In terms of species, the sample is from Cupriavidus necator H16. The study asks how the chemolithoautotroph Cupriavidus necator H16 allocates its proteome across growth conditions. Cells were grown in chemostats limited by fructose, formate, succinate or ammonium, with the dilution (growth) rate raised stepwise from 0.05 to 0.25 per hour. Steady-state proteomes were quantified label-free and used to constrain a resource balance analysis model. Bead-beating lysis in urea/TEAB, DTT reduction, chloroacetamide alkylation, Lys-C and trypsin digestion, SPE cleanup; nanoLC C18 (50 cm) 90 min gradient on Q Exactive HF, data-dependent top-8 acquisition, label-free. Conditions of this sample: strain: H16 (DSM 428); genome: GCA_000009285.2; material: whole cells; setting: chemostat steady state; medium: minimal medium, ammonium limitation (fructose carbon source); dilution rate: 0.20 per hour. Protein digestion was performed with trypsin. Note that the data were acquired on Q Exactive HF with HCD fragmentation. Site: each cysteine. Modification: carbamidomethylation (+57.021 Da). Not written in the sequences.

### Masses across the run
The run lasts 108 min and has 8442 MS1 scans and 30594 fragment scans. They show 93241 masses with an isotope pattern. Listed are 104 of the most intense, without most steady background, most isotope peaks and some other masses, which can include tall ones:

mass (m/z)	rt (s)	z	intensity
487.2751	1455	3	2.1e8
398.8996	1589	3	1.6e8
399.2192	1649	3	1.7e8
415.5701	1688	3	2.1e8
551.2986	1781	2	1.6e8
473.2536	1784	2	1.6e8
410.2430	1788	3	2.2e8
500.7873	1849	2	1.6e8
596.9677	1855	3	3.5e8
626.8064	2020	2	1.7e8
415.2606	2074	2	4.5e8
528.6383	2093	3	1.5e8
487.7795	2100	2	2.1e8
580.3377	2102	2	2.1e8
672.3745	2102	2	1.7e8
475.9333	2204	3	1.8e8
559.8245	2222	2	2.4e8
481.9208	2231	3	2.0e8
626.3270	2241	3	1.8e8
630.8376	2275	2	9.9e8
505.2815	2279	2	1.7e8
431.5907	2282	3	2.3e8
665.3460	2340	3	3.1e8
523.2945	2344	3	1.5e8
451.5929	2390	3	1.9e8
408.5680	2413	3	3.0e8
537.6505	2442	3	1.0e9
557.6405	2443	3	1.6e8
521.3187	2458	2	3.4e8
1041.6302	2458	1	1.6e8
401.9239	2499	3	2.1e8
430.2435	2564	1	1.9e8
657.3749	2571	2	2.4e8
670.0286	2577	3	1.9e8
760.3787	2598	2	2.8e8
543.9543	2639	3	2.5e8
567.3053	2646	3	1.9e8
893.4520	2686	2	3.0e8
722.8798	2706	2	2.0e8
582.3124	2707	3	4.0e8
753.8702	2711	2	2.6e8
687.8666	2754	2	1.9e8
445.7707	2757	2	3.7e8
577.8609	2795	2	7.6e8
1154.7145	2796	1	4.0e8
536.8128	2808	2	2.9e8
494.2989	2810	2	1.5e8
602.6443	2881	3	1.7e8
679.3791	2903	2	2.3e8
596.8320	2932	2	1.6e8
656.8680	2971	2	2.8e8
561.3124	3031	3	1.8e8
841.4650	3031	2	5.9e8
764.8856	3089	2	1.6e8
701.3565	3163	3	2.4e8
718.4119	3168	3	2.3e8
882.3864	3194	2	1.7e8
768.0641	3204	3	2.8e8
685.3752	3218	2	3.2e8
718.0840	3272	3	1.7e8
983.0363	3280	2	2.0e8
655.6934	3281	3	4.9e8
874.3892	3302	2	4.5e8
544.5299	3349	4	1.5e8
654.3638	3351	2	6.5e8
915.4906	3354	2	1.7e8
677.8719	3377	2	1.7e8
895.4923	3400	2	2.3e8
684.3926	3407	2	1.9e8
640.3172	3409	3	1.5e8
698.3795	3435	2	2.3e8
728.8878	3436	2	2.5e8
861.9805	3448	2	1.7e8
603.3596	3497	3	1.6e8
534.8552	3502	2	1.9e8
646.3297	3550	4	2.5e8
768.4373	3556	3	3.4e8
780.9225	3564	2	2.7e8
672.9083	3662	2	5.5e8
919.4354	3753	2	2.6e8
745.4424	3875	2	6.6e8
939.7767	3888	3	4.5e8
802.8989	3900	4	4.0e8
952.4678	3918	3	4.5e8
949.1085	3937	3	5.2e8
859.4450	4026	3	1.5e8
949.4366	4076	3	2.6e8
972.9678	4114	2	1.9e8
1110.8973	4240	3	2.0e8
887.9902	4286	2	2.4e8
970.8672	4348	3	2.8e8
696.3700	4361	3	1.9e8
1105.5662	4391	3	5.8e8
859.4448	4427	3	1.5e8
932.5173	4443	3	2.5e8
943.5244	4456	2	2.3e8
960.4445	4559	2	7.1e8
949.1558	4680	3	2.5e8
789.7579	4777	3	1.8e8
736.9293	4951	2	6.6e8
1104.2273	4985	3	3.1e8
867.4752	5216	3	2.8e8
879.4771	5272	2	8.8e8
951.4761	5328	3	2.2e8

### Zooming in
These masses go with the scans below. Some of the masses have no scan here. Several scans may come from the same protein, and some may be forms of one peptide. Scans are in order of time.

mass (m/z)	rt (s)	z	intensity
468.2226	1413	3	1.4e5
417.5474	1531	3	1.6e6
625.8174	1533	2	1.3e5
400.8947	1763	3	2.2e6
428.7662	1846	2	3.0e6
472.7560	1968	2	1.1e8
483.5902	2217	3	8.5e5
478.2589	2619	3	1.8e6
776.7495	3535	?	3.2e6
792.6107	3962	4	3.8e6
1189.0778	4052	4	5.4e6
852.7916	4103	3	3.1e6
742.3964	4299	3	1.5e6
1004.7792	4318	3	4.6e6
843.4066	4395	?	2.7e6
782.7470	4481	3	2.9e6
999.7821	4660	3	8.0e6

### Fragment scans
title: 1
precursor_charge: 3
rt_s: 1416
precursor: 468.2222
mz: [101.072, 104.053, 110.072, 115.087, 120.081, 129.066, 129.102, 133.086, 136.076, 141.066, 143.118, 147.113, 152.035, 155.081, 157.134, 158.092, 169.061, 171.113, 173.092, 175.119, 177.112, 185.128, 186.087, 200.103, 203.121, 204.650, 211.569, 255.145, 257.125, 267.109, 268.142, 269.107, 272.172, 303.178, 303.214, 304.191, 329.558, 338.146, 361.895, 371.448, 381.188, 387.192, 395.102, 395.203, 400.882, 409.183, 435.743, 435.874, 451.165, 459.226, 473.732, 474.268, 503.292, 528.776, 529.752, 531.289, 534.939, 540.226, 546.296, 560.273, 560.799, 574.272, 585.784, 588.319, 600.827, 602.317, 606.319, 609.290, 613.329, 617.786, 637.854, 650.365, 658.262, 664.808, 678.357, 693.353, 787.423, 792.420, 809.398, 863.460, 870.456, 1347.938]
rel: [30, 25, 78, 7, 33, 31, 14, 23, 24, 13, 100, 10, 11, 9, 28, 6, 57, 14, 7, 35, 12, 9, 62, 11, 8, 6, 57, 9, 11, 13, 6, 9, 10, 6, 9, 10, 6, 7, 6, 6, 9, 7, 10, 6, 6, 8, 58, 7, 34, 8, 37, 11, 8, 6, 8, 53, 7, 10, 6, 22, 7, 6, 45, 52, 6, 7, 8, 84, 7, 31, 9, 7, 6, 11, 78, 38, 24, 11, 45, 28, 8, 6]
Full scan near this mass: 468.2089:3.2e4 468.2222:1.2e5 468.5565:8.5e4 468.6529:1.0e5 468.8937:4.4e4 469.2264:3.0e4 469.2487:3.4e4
Possible identities:
1. GQAAEHMFGTTPR [99%]
Interpreted peaks:
mz,ion
101.072,immonium Q
104.053,immonium M
110.072,immonium H
120.081,immonium F
158.092,a2
169.061,b2-NH3
175.119,y1
186.087,b2
255.145,y2-NH3
257.125,b3
272.172,y2
338.146,int AEH
409.183,int AAEH
473.732,y8++
474.268,y4
531.289,y5
609.290,y11++
664.808,y12-NH3++
678.357,y6
809.398,y7

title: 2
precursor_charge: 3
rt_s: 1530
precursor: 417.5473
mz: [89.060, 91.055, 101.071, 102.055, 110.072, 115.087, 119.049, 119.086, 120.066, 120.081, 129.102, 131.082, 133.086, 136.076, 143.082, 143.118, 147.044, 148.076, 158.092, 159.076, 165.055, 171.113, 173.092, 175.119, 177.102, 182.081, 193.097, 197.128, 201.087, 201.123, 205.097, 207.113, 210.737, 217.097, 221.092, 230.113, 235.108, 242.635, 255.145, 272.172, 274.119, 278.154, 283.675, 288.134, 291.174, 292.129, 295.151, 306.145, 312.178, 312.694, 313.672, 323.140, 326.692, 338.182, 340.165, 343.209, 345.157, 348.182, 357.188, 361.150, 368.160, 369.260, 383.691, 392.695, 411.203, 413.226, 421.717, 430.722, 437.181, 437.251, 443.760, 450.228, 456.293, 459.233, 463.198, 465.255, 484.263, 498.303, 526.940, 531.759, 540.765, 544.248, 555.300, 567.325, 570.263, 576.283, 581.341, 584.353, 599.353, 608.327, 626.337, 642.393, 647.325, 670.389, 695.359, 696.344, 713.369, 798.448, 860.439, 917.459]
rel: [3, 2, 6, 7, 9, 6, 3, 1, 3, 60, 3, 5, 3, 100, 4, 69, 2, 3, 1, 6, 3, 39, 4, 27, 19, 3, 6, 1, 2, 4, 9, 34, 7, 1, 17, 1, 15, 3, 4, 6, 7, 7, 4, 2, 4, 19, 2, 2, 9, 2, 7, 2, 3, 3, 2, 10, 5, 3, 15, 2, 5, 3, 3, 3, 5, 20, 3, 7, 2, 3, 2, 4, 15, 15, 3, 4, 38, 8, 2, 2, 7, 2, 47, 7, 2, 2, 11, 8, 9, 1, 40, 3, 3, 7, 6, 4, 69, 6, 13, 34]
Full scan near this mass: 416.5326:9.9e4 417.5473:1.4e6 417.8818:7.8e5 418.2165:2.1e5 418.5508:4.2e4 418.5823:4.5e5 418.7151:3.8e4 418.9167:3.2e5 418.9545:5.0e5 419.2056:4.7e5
Possible identities:
1. VAYGFSAAATHR [99%]
Interpreted peaks:
mz,ion
110.072,immonium H
115.087,int AA-CO
120.081,immonium F
131.082,int SA-CO
136.076,immonium Y
143.082,int AA
143.118,a2
158.092,y1-NH3
159.076,int SA
171.113,b2
173.092,int AT
175.119,y1
177.102,int GF-CO
193.097,int YG-CO
205.097,int GF
207.113,int AY-CO
221.092,int YG
230.113,int SAA
235.108,int AY
242.635,y4++
278.154,y5++
288.134,int FSA-H2O
292.129,int AYG
295.151,y2-NH3
306.145,int FSA
312.178,y2
313.672,y6++
348.182,y7-H2O++
357.188,y7++
368.160,int YGF
413.226,y3
421.717,y8-H2O++
430.722,y8++
450.228,y9-H2O++
459.233,y9++
484.263,y4
531.759,y10-H2O++
540.765,y10++
555.300,y5
576.283,y11++
608.327,y6-H2O
626.337,y6
695.359,y7-H2O
713.369,y7
860.439,y8
917.459,y9

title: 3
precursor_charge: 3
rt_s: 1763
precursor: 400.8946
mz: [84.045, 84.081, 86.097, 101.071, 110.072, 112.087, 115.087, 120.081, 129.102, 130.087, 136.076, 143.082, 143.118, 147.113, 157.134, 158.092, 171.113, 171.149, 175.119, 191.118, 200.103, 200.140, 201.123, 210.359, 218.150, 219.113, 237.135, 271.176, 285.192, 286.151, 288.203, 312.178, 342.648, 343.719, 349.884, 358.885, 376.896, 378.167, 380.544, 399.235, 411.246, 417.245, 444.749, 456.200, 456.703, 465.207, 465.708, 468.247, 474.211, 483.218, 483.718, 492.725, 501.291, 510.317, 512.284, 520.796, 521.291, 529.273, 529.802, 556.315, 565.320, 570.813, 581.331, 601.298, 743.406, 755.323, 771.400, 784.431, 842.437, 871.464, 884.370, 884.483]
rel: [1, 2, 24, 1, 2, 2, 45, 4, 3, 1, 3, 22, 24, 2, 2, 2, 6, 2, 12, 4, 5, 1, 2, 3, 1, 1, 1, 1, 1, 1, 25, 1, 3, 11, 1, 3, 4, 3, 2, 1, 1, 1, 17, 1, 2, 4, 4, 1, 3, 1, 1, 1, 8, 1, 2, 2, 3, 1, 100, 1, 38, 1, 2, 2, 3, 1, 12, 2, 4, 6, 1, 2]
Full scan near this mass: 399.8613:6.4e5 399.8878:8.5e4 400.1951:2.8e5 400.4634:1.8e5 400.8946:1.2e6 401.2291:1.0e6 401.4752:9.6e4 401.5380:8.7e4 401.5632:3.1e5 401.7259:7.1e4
Possible identities:
1. AAGLSDRIEIR [99%]
Interpreted peaks:
mz,ion
84.045,immonium E-H2O
86.097,immonium L/I
112.087,immonium R-NH3
115.087,a2
143.082,b2
143.118,int GL-CO
158.092,y1-NH3
171.113,int GL
175.119,y1
200.103,b3
201.123,int LS
271.176,y2-NH3
288.203,y2
343.719,y5++
399.235,y3-H2O
417.245,y3
444.749,y7++
501.291,y8++
520.796,y9-H2O++
521.291,y9-NH3++
529.802,y9++
556.315,y10-H2O++
565.320,y10++
784.431,b8
871.464,y7-NH3

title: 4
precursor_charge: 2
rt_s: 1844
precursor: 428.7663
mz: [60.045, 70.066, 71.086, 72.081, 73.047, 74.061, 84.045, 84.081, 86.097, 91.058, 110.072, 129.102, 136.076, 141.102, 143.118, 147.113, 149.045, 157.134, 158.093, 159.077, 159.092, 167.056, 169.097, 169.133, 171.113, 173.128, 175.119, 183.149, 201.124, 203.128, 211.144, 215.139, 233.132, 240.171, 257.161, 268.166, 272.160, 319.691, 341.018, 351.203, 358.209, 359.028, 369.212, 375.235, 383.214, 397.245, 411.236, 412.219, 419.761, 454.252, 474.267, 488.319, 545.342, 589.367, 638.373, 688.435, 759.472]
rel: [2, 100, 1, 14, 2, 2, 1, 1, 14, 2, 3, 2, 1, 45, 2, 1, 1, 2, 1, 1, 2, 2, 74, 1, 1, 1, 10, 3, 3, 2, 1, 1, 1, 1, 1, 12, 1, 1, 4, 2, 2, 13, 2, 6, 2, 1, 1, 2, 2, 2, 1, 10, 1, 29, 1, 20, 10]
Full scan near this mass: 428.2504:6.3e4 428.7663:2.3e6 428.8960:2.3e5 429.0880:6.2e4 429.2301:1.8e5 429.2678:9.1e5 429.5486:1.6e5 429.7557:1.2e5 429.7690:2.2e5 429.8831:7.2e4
Possible identities:
1. PAVTLTVR [99%]
Interpreted peaks:
mz,ion
70.066,immonium P
72.081,immonium V
74.061,immonium T
86.097,immonium L/I
141.102,a2
143.118,int AV-CO
158.093,y1-NH3
169.097,b2
171.113,int AV
173.128,int VT-CO
175.119,y1
201.124,int VT
215.139,int TL
240.171,a3
257.161,y2-NH3
268.166,b3
272.160,int AVT
351.203,b4-H2O
358.209,y3-NH3
369.212,b4
375.235,y3
419.761,precursor-H2O++
488.319,y4
589.367,y5
688.435,y6
759.472,y7

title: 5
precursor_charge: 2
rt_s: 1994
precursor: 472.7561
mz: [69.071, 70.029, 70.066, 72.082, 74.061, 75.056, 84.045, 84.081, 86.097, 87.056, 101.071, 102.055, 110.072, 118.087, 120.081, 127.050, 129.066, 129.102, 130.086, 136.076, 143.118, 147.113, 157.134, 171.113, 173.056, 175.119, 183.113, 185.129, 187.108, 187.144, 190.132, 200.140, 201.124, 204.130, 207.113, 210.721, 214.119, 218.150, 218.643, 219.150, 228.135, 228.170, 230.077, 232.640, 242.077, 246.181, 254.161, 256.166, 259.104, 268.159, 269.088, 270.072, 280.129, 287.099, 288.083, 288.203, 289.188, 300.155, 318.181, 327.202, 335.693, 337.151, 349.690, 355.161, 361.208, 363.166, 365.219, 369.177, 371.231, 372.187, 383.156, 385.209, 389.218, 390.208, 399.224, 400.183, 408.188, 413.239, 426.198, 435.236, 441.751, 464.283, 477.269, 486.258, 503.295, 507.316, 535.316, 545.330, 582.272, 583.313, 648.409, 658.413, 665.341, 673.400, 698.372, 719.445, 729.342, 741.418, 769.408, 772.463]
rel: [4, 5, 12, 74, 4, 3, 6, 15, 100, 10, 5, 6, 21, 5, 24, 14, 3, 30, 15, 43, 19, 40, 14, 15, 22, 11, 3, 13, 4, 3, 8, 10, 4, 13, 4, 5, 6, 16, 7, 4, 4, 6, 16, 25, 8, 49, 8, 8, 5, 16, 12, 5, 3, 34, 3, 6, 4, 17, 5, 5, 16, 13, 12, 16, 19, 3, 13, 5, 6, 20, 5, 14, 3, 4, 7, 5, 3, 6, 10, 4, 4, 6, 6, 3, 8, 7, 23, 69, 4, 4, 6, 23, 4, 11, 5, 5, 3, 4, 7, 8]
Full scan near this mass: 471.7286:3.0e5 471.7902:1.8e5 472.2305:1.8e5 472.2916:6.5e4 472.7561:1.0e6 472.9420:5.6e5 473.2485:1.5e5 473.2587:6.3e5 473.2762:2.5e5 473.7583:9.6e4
Possible identities:
1. GDVLIEGNK [40%]
Interpreted peaks:
mz,ion
72.082,immonium V
84.045,immonium E-H2O
84.081,immonium K-NH3
86.097,immonium L/I
87.056,immonium N
102.055,immonium E
129.102,y1-H2O
130.086,y1-NH3
147.113,y1
173.056,b2
300.155,int IEG
318.181,y3
385.209,b4
413.239,int LIEG
435.236,y8-H2O++
673.400,y6
772.463,y7

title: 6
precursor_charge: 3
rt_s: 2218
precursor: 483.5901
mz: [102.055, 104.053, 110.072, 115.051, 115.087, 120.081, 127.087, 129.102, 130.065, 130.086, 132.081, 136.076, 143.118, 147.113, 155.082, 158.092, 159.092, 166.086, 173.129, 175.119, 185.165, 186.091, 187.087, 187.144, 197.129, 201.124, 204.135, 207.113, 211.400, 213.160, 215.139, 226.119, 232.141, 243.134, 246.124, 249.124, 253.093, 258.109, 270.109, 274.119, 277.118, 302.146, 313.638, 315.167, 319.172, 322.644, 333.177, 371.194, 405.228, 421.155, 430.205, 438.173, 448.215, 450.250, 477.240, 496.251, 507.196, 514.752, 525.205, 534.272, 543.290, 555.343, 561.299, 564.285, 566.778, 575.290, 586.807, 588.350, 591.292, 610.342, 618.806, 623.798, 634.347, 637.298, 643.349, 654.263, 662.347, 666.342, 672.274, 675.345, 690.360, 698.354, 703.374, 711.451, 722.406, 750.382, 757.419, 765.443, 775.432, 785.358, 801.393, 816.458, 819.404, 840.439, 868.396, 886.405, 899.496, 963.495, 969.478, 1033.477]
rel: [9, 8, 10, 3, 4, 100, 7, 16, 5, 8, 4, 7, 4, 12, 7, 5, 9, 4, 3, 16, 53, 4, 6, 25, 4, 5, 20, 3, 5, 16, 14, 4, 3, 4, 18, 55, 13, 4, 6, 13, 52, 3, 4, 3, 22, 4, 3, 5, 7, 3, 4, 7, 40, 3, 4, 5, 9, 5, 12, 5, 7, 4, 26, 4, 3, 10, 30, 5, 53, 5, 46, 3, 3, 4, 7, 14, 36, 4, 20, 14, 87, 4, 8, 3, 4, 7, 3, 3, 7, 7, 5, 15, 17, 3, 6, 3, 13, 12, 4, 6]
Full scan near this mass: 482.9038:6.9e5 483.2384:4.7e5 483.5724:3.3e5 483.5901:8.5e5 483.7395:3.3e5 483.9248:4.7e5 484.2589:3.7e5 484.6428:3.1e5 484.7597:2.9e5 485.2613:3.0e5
Possible identities:
1. VLSWM[Oxidation]IDRVEGK [99%]
Interpreted peaks:
mz,ion
102.055,immonium E
104.053,immonium M
129.102,y1-H2O
130.086,y1-NH3
147.113,y1
159.092,immonium W
185.165,a2
204.135,y2
213.160,b2
315.167,y3-H2O
333.177,y3
421.155,int SWM[Oxidation]
543.290,y9-CH4SO++
566.778,y9-NH3++
575.290,y9++
586.807,y10-CH4SO++
588.350,y5
618.806,y10++
643.349,y11-CH4SO++
666.342,y11-H2O++
675.345,y11++
703.374,y6
816.458,y7
899.496,y8-CH4SO
963.495,y8
Likely co-fragmented peptide: DHGQSFLTLESGR (3+), giving y1 175.119, y2 232.141, b2 253.093, y3 319.172, b4 438.173, y4 448.215, b5 525.205, y5 561.299, y6 662.347, b6 672.274, y7 775.432, b7 785.358, b8 886.405

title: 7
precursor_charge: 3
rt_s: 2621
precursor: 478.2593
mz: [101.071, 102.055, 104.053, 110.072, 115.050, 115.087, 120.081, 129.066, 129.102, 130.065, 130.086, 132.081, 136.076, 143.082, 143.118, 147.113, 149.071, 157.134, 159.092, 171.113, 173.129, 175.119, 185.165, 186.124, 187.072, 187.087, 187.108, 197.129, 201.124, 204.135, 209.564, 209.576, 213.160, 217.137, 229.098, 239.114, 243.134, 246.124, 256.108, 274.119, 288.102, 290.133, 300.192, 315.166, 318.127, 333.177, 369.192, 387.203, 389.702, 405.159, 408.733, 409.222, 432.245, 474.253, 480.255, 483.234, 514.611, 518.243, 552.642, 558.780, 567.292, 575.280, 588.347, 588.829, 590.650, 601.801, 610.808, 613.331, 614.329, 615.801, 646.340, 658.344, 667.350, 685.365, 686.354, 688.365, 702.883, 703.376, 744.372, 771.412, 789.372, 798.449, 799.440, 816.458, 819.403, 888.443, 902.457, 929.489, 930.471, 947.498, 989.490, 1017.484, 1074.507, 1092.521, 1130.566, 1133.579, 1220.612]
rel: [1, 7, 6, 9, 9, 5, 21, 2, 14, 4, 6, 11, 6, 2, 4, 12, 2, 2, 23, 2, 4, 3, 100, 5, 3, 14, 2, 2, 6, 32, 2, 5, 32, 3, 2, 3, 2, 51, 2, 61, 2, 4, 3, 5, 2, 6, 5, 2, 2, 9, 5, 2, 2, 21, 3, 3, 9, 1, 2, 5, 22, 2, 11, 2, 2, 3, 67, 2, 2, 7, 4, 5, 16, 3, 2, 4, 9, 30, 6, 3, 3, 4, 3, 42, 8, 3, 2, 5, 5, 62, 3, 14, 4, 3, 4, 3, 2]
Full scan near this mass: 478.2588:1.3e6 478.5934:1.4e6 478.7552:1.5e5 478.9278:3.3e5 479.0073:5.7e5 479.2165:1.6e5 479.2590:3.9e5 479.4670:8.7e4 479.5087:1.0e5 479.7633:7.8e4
Compared with scan 6, the neutral mass is about 15.99 Da lighter. Recurring here: scan 6's b2, y1, y2, y3, y5, y6 and y7. Shifted by that mass, divided by the ion's charge: that scan's y8 to 947.498, y9++ to 567.292, y10++ to 610.808, y11++ to 667.350.
Possible identities:
1. VLSWMIDRVEGK [99%]
Interpreted peaks:
mz,ion
102.055,immonium E
104.053,immonium M
129.102,y1-H2O
130.086,y1-NH3
147.113,y1
159.092,immonium W
173.129,int LS-CO
185.165,a2
186.124,y2-H2O
187.072,int EG
187.108,y2-NH3
201.124,int LS
204.135,y2
213.160,b2
246.124,int SW-CO
256.108,int SW-H2O
274.119,int SW
290.133,int WM-CO
300.192,b3
315.166,y3-H2O
318.127,int WM
333.177,y3
369.192,int LSW-H2O
387.203,int LSW
405.159,int SWM
408.733,y7++
432.245,y4
474.253,y8++
518.243,int LSWM
558.780,y9-NH3++
567.292,y9++
588.347,y5
601.801,y10-H2O++
610.808,y10++
658.344,y11-H2O++
667.350,y11++
685.365,y6-H2O
703.376,y6
798.449,y7-H2O
816.458,y7
929.489,y8-H2O
930.471,y8-NH3
947.498,y8
1133.579,y9
1220.612,y10

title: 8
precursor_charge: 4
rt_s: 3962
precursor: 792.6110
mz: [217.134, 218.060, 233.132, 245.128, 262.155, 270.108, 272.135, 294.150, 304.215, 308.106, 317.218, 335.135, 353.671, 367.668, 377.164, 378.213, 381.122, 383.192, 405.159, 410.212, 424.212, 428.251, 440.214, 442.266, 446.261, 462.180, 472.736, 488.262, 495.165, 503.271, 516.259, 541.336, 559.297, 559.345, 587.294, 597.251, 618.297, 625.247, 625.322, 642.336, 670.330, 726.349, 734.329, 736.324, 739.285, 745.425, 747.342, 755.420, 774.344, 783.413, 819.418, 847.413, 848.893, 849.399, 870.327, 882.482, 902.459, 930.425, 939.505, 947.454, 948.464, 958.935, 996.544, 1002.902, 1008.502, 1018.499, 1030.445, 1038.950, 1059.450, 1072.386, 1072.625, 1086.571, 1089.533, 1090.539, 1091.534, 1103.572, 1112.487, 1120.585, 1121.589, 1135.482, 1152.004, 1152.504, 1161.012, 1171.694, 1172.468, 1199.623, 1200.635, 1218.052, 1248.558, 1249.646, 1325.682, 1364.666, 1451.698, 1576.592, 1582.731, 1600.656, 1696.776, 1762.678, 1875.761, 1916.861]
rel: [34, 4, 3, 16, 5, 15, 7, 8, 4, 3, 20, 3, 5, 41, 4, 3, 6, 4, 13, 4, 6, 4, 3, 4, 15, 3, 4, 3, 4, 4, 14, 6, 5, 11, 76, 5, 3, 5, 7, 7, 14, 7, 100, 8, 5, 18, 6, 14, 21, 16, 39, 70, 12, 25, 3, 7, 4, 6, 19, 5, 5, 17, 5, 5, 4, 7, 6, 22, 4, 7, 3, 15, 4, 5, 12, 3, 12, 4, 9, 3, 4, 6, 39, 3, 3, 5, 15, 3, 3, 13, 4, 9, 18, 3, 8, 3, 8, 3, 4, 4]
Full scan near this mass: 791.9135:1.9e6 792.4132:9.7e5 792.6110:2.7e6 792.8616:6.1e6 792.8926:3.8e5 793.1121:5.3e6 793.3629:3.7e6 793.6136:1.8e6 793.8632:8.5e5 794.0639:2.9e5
Possible identities:
1. RDPFAM[Oxidation]LPFCGYNMSDYFGHWLELGK [99%]
Interpreted peaks:
mz,ion
217.134,int PF-CO
218.060,int CG
245.128,int PF
272.135,b2
294.150,b5++
308.106,int FC
317.218,y3
335.135,int GYN
367.668,b6++
381.122,int CGY
405.159,int PFC
424.212,b7++
428.251,y4-H2O
446.261,y4
462.180,int PFCG
472.736,b8++
488.262,a4
495.165,int CGYN
516.259,b4
541.336,y5-H2O
559.297,a5
559.345,y5
587.294,b5
625.247,int PFCGY
625.322,y10++
670.330,b6-CH4SO
726.349,y12++
734.329,b6
736.324,b12++
739.285,int PFCGYN
745.425,y6
774.344,y19+++
783.413,b7-CH4SO
819.418,a7
847.413,b7
848.893,y14++
882.482,y7
930.425,y15++
939.505,y8
958.935,y16++
1030.445,y17-NH3++
1038.950,y17++
1086.571,y9
1091.534,b9
1112.487,y18++
1152.004,y19-H2O++
1152.504,y19-NH3++
1161.012,y19++
1249.646,y10
1364.666,y11
1451.698,y12
1582.731,y13
1696.776,y14
1916.861,y16
Likely co-fragmented peptide: EYDFTIGTDELAAVTEDAAWR (3+), giving y4 503.271, y5 618.297, y6 747.342, y8 947.454, y9 1018.499, y10 1089.533

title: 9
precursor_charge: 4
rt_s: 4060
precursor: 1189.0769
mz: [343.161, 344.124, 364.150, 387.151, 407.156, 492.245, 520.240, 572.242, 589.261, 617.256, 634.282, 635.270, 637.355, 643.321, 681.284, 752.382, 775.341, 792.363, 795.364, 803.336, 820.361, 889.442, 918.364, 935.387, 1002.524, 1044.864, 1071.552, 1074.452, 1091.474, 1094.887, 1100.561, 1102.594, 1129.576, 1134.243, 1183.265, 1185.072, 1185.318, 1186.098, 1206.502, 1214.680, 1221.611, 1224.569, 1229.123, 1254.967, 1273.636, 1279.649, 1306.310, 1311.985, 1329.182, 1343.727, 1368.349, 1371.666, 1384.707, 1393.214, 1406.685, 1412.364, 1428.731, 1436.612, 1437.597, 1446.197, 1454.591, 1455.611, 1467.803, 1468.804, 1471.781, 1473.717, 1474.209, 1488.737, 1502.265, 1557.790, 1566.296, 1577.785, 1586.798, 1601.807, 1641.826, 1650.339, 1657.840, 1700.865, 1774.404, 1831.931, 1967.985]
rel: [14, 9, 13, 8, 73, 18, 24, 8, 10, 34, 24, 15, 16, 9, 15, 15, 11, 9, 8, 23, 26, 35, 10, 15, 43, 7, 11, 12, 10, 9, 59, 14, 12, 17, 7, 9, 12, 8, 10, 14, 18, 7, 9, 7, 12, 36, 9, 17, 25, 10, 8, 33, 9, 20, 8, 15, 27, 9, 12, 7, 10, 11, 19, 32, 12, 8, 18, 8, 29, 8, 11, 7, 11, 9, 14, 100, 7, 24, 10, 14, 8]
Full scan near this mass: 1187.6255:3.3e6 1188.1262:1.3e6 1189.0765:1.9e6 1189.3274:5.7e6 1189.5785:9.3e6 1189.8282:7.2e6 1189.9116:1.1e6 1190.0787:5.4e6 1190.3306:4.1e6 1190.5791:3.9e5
Possible identities:
1. YQDLNWN[Deamidated]GVDFTPAQFAQVTSIDREAWQQELVLHDELFTK [98%]
Interpreted peaks:
mz,ion
343.161,int DLN
364.150,int DFT
387.151,int N[Deamidated]GVD
407.156,b3
492.245,a4
520.240,b4
617.256,b5-NH3
634.282,b5
637.355,y5
643.321,int PAQFAQ
752.382,y6
792.363,a6
803.336,b6-NH3
820.361,b6
889.442,y7
918.364,b7-NH3
935.387,b7
1002.524,y8
1071.552,y17++
1074.452,b9-NH3
1091.474,b9
1100.561,y28+++
1134.243,y29+++
1183.265,y30+++
1206.502,b10
1214.680,y10
1221.611,y31+++
1229.123,y20++
1273.636,y33+++
1279.649,y21++
1311.985,y34+++
1329.182,y22++
1343.727,y11
1384.707,y23-NH3++
1393.214,y23++
1428.731,y24++
1436.612,b12-H2O
1437.597,b12-NH3
1471.781,y12
1502.265,y25++
1557.790,y26-NH3++
1566.296,y26++
1601.807,y27++
1641.826,y28-NH3++
1650.339,y28++
1700.865,y29++
1774.404,y30++
1967.985,y16-H2O

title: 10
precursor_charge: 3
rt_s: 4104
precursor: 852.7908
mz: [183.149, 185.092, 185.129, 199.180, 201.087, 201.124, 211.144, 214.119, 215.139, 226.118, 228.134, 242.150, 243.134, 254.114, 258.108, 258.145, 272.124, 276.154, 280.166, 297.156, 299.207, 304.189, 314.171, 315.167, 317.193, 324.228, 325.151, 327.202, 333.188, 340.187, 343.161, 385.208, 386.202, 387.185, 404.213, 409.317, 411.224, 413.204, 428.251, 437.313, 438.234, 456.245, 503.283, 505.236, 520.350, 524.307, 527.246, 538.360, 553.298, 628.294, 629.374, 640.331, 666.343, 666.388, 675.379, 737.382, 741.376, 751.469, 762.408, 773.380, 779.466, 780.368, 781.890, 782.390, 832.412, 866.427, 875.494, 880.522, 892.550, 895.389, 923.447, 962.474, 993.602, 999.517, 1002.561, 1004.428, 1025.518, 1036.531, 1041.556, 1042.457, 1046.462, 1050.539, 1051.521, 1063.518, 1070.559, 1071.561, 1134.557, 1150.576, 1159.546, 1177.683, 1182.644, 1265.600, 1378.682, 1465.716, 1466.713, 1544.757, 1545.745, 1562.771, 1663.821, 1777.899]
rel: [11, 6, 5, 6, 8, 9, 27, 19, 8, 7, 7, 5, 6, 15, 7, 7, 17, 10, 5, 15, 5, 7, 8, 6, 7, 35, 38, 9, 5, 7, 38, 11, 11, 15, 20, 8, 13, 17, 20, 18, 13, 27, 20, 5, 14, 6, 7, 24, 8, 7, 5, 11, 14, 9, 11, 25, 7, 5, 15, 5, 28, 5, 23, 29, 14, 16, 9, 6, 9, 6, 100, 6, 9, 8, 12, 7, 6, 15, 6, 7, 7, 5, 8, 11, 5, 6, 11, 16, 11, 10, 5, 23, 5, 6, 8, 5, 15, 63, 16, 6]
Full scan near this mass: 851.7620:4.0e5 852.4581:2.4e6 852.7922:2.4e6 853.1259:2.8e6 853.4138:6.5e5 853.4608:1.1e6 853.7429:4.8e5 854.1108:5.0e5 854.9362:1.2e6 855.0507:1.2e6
Possible identities:
1. EAAALPLLLTPSLDNLGEAYVQEK picked at isotope +1 [99%]
Interpreted peaks:
mz,ion
183.149,int LP-CO
185.092,int PS
185.129,int AL
201.087,b2
201.124,int SL
211.144,int LP
214.119,int AAA
215.139,int LT
228.134,int NL
254.114,b3-H2O
258.108,int QE
258.145,y2-H2O
272.124,b3
276.154,y2
315.167,a4
324.228,int LPL
325.151,b4-H2O
327.202,int AAAL
343.161,b4
386.202,y3-H2O
387.185,y3-NH3
404.213,y3
413.204,int PSLD
428.251,a5
437.313,int LPLL
438.234,b5-H2O
456.245,b5
503.283,y4
527.246,int PSLDN
538.360,int PLLLT
553.298,b6
640.331,int PSLDNL
666.343,y5
666.388,b7
737.382,y6
751.469,a8
773.380,y14-NH3++
779.466,b8
781.890,y14++
782.390,y14++ isotope
832.412,y15++
866.427,y7
892.550,b9
923.447,y8
993.602,b10
1036.531,y9
1041.556,y19-H2O++
1150.576,y10
1177.683,b12
1265.600,y11
1378.682,y12
1465.716,y13
1466.713,y13 isotope
1544.757,y14-H2O
1545.745,y14-NH3
1562.771,y14
1663.821,y15

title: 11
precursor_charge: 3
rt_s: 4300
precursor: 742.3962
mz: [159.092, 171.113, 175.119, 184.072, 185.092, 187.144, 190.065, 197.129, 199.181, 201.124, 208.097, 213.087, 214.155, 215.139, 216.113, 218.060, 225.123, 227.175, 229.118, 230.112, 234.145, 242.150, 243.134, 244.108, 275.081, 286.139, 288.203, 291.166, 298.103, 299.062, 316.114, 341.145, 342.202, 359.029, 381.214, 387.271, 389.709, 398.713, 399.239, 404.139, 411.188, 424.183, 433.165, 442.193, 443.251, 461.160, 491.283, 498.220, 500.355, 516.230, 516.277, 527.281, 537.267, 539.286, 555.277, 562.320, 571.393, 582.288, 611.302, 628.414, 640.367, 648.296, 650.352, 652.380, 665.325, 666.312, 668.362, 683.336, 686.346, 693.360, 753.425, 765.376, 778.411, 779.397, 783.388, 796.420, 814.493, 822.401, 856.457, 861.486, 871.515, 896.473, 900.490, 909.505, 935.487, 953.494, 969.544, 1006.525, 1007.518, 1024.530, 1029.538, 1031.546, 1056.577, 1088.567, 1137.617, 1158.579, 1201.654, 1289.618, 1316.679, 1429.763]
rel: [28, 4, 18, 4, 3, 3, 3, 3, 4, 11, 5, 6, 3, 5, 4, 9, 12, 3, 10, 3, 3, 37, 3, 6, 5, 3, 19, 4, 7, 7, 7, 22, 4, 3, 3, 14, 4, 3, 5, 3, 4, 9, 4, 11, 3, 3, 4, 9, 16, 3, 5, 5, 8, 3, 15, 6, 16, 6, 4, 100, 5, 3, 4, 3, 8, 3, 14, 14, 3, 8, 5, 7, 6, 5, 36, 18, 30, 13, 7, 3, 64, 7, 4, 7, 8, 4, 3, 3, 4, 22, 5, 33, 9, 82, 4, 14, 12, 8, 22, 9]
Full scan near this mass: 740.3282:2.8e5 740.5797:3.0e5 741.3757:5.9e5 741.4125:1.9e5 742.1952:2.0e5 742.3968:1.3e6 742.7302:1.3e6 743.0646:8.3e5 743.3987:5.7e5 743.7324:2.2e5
Possible identities:
1. LQPDQTLLDIGCGWGALVLR [99%]
Interpreted peaks:
mz,ion
159.092,immonium W
171.113,int IG
175.119,y1
185.092,int PD-CO
187.144,int TL-CO
190.065,int GC-CO
197.129,int TL-H2O
199.181,int LL-CO
201.124,int LD-CO
213.087,int PD
214.155,a2
215.139,int TL
216.113,int GW-CO
218.060,int GC
225.123,b2-NH3
227.175,int LL
229.118,int LD
230.112,int QT
242.150,b2
244.108,int GW
275.081,int GCG
286.139,int DIG
288.203,y2
341.145,int QPD
342.202,int LLD
387.271,y3
399.239,y7-NH3++
404.139,int CGW
442.193,int PDQT
443.251,int TLLD
461.160,int GCGW
500.355,y4
516.277,y9++
555.277,int PDQTL
571.393,y5
582.288,b5
628.414,y6
665.325,b6-H2O
666.312,b6-NH3
668.362,int PDQTLL
683.336,b6
778.411,b7-H2O
779.397,b7-NH3
796.420,b7
814.493,y7
871.515,y8
909.505,b8
935.487,y17-NH3++
1006.525,b9-H2O
1024.530,b9
1031.546,y9
1088.567,y10
1137.617,b10
1201.654,y11
1316.679,y12
1429.763,y13

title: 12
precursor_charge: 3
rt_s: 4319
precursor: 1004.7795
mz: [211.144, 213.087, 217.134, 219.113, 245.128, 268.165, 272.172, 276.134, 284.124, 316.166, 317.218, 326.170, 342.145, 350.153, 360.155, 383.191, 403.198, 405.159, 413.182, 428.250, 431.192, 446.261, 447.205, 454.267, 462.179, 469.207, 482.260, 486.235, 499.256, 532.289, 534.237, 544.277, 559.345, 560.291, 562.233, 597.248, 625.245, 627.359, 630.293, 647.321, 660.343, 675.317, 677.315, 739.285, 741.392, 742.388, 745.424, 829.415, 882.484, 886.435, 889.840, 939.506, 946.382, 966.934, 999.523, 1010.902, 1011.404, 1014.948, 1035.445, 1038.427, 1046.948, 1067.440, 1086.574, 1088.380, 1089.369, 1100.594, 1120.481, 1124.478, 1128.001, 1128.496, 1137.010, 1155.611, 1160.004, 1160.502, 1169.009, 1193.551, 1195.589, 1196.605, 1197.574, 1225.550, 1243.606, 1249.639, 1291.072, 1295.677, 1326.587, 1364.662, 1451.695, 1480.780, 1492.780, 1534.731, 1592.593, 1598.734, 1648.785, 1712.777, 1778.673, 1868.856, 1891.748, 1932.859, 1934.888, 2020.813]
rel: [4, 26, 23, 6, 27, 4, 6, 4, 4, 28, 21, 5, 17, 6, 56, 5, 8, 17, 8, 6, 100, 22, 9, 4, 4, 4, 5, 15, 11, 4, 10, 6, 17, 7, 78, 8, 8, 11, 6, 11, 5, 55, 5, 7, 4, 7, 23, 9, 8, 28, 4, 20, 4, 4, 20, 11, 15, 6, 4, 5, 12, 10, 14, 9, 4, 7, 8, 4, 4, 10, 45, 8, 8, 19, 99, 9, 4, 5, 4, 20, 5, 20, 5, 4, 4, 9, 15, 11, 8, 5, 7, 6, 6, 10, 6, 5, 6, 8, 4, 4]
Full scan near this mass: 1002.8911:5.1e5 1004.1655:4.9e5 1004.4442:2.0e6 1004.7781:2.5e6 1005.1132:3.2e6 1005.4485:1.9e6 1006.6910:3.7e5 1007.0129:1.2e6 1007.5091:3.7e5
Possible identities:
1. DPFAMLPFCGYNM[Oxidation]SDYFGHWLELGK picked at isotope +1 [99%]
Interpreted peaks:
mz,ion
211.144,int LP
213.087,b2
217.134,int PF-CO
219.113,int FA
245.128,int PF
316.166,int PFA
317.218,y3
342.145,b3-H2O
350.153,int FAM
360.155,b3
403.198,a4
405.159,int PFC
413.182,b4-H2O
428.250,y4-H2O
431.192,b4
446.261,y4
447.205,int PFAM
462.179,int PFCG
534.237,a5
559.345,y5
560.291,int PFAML
562.233,b5
625.245,int PFCGY
647.321,a6
675.317,b6
739.285,int PFCGYN
745.424,y6
882.484,y7
939.506,y8
966.934,y16++
1014.948,y17-CH4SO++
1038.427,y17-NH3++
1046.948,y17++
1086.574,y9
1120.481,y18++
1137.010,y19-CH4SO++
1160.004,y19-H2O++
1160.502,y19-NH3++
1169.009,y19++
1193.551,y20-CH4SO++
1225.550,y20++
1249.639,y10
1291.072,y21++
1326.587,y22++
1364.662,y11
1451.695,y12
1534.731,y13-CH4SO
1598.734,y13
1648.785,y14-CH4SO
1712.777,y14
1868.856,y16-CH4SO
1932.859,y16

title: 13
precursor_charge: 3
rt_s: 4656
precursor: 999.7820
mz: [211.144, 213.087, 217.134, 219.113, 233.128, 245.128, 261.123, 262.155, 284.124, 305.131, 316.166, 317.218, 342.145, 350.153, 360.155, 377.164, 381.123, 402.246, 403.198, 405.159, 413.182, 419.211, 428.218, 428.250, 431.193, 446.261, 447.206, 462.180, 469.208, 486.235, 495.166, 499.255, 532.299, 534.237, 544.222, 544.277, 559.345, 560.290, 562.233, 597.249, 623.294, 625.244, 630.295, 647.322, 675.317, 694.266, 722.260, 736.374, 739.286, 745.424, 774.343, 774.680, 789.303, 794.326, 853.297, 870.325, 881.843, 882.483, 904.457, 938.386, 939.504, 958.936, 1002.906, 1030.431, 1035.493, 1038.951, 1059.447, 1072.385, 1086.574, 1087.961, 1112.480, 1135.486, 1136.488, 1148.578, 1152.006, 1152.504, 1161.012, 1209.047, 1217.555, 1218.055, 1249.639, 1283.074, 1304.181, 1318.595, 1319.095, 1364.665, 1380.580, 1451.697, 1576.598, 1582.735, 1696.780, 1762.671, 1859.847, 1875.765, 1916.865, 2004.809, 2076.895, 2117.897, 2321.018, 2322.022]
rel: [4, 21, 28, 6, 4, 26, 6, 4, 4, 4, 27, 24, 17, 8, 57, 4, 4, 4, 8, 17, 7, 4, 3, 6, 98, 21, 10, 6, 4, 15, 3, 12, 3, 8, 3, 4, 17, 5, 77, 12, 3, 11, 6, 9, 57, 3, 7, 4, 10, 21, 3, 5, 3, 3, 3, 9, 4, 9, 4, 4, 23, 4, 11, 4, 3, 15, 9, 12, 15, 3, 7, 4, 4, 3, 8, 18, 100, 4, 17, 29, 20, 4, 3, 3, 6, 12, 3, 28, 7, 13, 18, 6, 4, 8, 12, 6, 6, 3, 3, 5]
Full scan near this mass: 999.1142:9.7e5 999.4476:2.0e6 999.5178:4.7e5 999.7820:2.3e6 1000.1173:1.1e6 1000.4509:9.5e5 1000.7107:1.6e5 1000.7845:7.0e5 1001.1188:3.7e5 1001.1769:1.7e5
Possible identities:
1. DPFAMLPFCGYNMSDYFGHWLELGK picked at isotope +2 [99%]
Interpreted peaks:
mz,ion
211.144,int LP
213.087,b2
217.134,int PF-CO
219.113,int FA
245.128,int PF
316.166,int PFA
317.218,y3
342.145,b3-H2O
350.153,int FAM
360.155,b3
381.123,int CGY
403.198,a4
405.159,int PFC
413.182,b4-H2O
428.250,y4-H2O
431.193,b4
446.261,y4
447.206,int PFAM
462.180,int PFCG
495.166,int CGYN
534.237,a5
544.222,b5-H2O
559.345,y5
560.290,int PFAML
562.233,b5
625.244,int PFCGY
647.322,a6
675.317,b6
739.286,int PFCGYN
745.424,y6
882.483,y7
939.504,y8
958.936,y16++
1030.431,y17-NH3++
1038.951,y17++
1086.574,y9
1112.480,y18++
1136.488,b10
1152.006,y19-H2O++
1152.504,y19-NH3++
1161.012,y19++
1209.047,y20-NH3++
1217.555,y20++
1218.055,y20++ isotope
1249.639,y10
1283.074,y21++
1318.595,y22++
1319.095,y22++ isotope
1364.665,y11
1451.697,y12
1582.735,y13
1696.780,y14
1859.847,y15
1916.865,y16
2076.895,y17
2321.018,y19
2322.022,y19 isotope

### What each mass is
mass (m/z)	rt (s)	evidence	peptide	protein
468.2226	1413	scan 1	GQAAEHMFGTTPR	pepck
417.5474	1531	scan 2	VAYGFSAAATHR	Class I SAM-dependent methyltransferase (Q0K7Y9)
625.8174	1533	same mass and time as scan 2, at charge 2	VAYGFSAAATHR	Class I SAM-dependent methyltransferase (Q0K7Y9)
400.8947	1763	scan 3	AAGLSDRIEIR	Class I SAM-dependent methyltransferase (Q0K7Y9)
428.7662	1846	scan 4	PAVTLTVR	Class I SAM-dependent methyltransferase (Q0K7Y9)
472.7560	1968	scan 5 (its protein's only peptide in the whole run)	GDVLIEGNK (only a guess)	5-methylthioadenosine deaminase (A0A1U9UMS9), if the peptide is right (rests on one peptide)
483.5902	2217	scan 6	VLSWM[Oxidation]IDRVEGK	pepck
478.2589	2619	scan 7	VLSWMIDRVEGK	pepck
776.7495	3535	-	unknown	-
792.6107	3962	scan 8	RDPFAM[Oxidation]LPFCGYNMSDYFGHWLELGK	pepck
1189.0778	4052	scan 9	YQDLNWN[Deamidated]GVDFTPAQFAQVTSIDREAWQQELVLHDELFTK	pepck
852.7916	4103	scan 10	EAAALPLLLTPSLDNLGEAYVQEK picked at isotope +1	Class I SAM-dependent methyltransferase (Q0K7Y9)
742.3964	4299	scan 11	LQPDQTLLDIGCGWGALVLR	Class I SAM-dependent methyltransferase (Q0K7Y9)
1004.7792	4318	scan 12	DPFAMLPFCGYNM[Oxidation]SDYFGHWLELGK picked at isotope +1	pepck
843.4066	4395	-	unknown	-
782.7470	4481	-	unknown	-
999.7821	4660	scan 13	DPFAMLPFCGYNMSDYFGHWLELGK picked at isotope +2	pepck

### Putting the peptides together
- Scans 1, 6, 7, 8, 9, 12 and 13: 5 peptides of Phosphoenolpyruvate carboxykinase [GTP] (pepck, Q0K5F4). These scans cover residues 470-495 and 532-596 of its 618 residues.
- Scans 2, 3, 4, 10 and 11: 5 peptides of Class I SAM-dependent methyltransferase (H16_A2803, Q0K7Y9). These scans cover residues 44-75, 88-99, 172-191 and 219-229 of its 413 residues.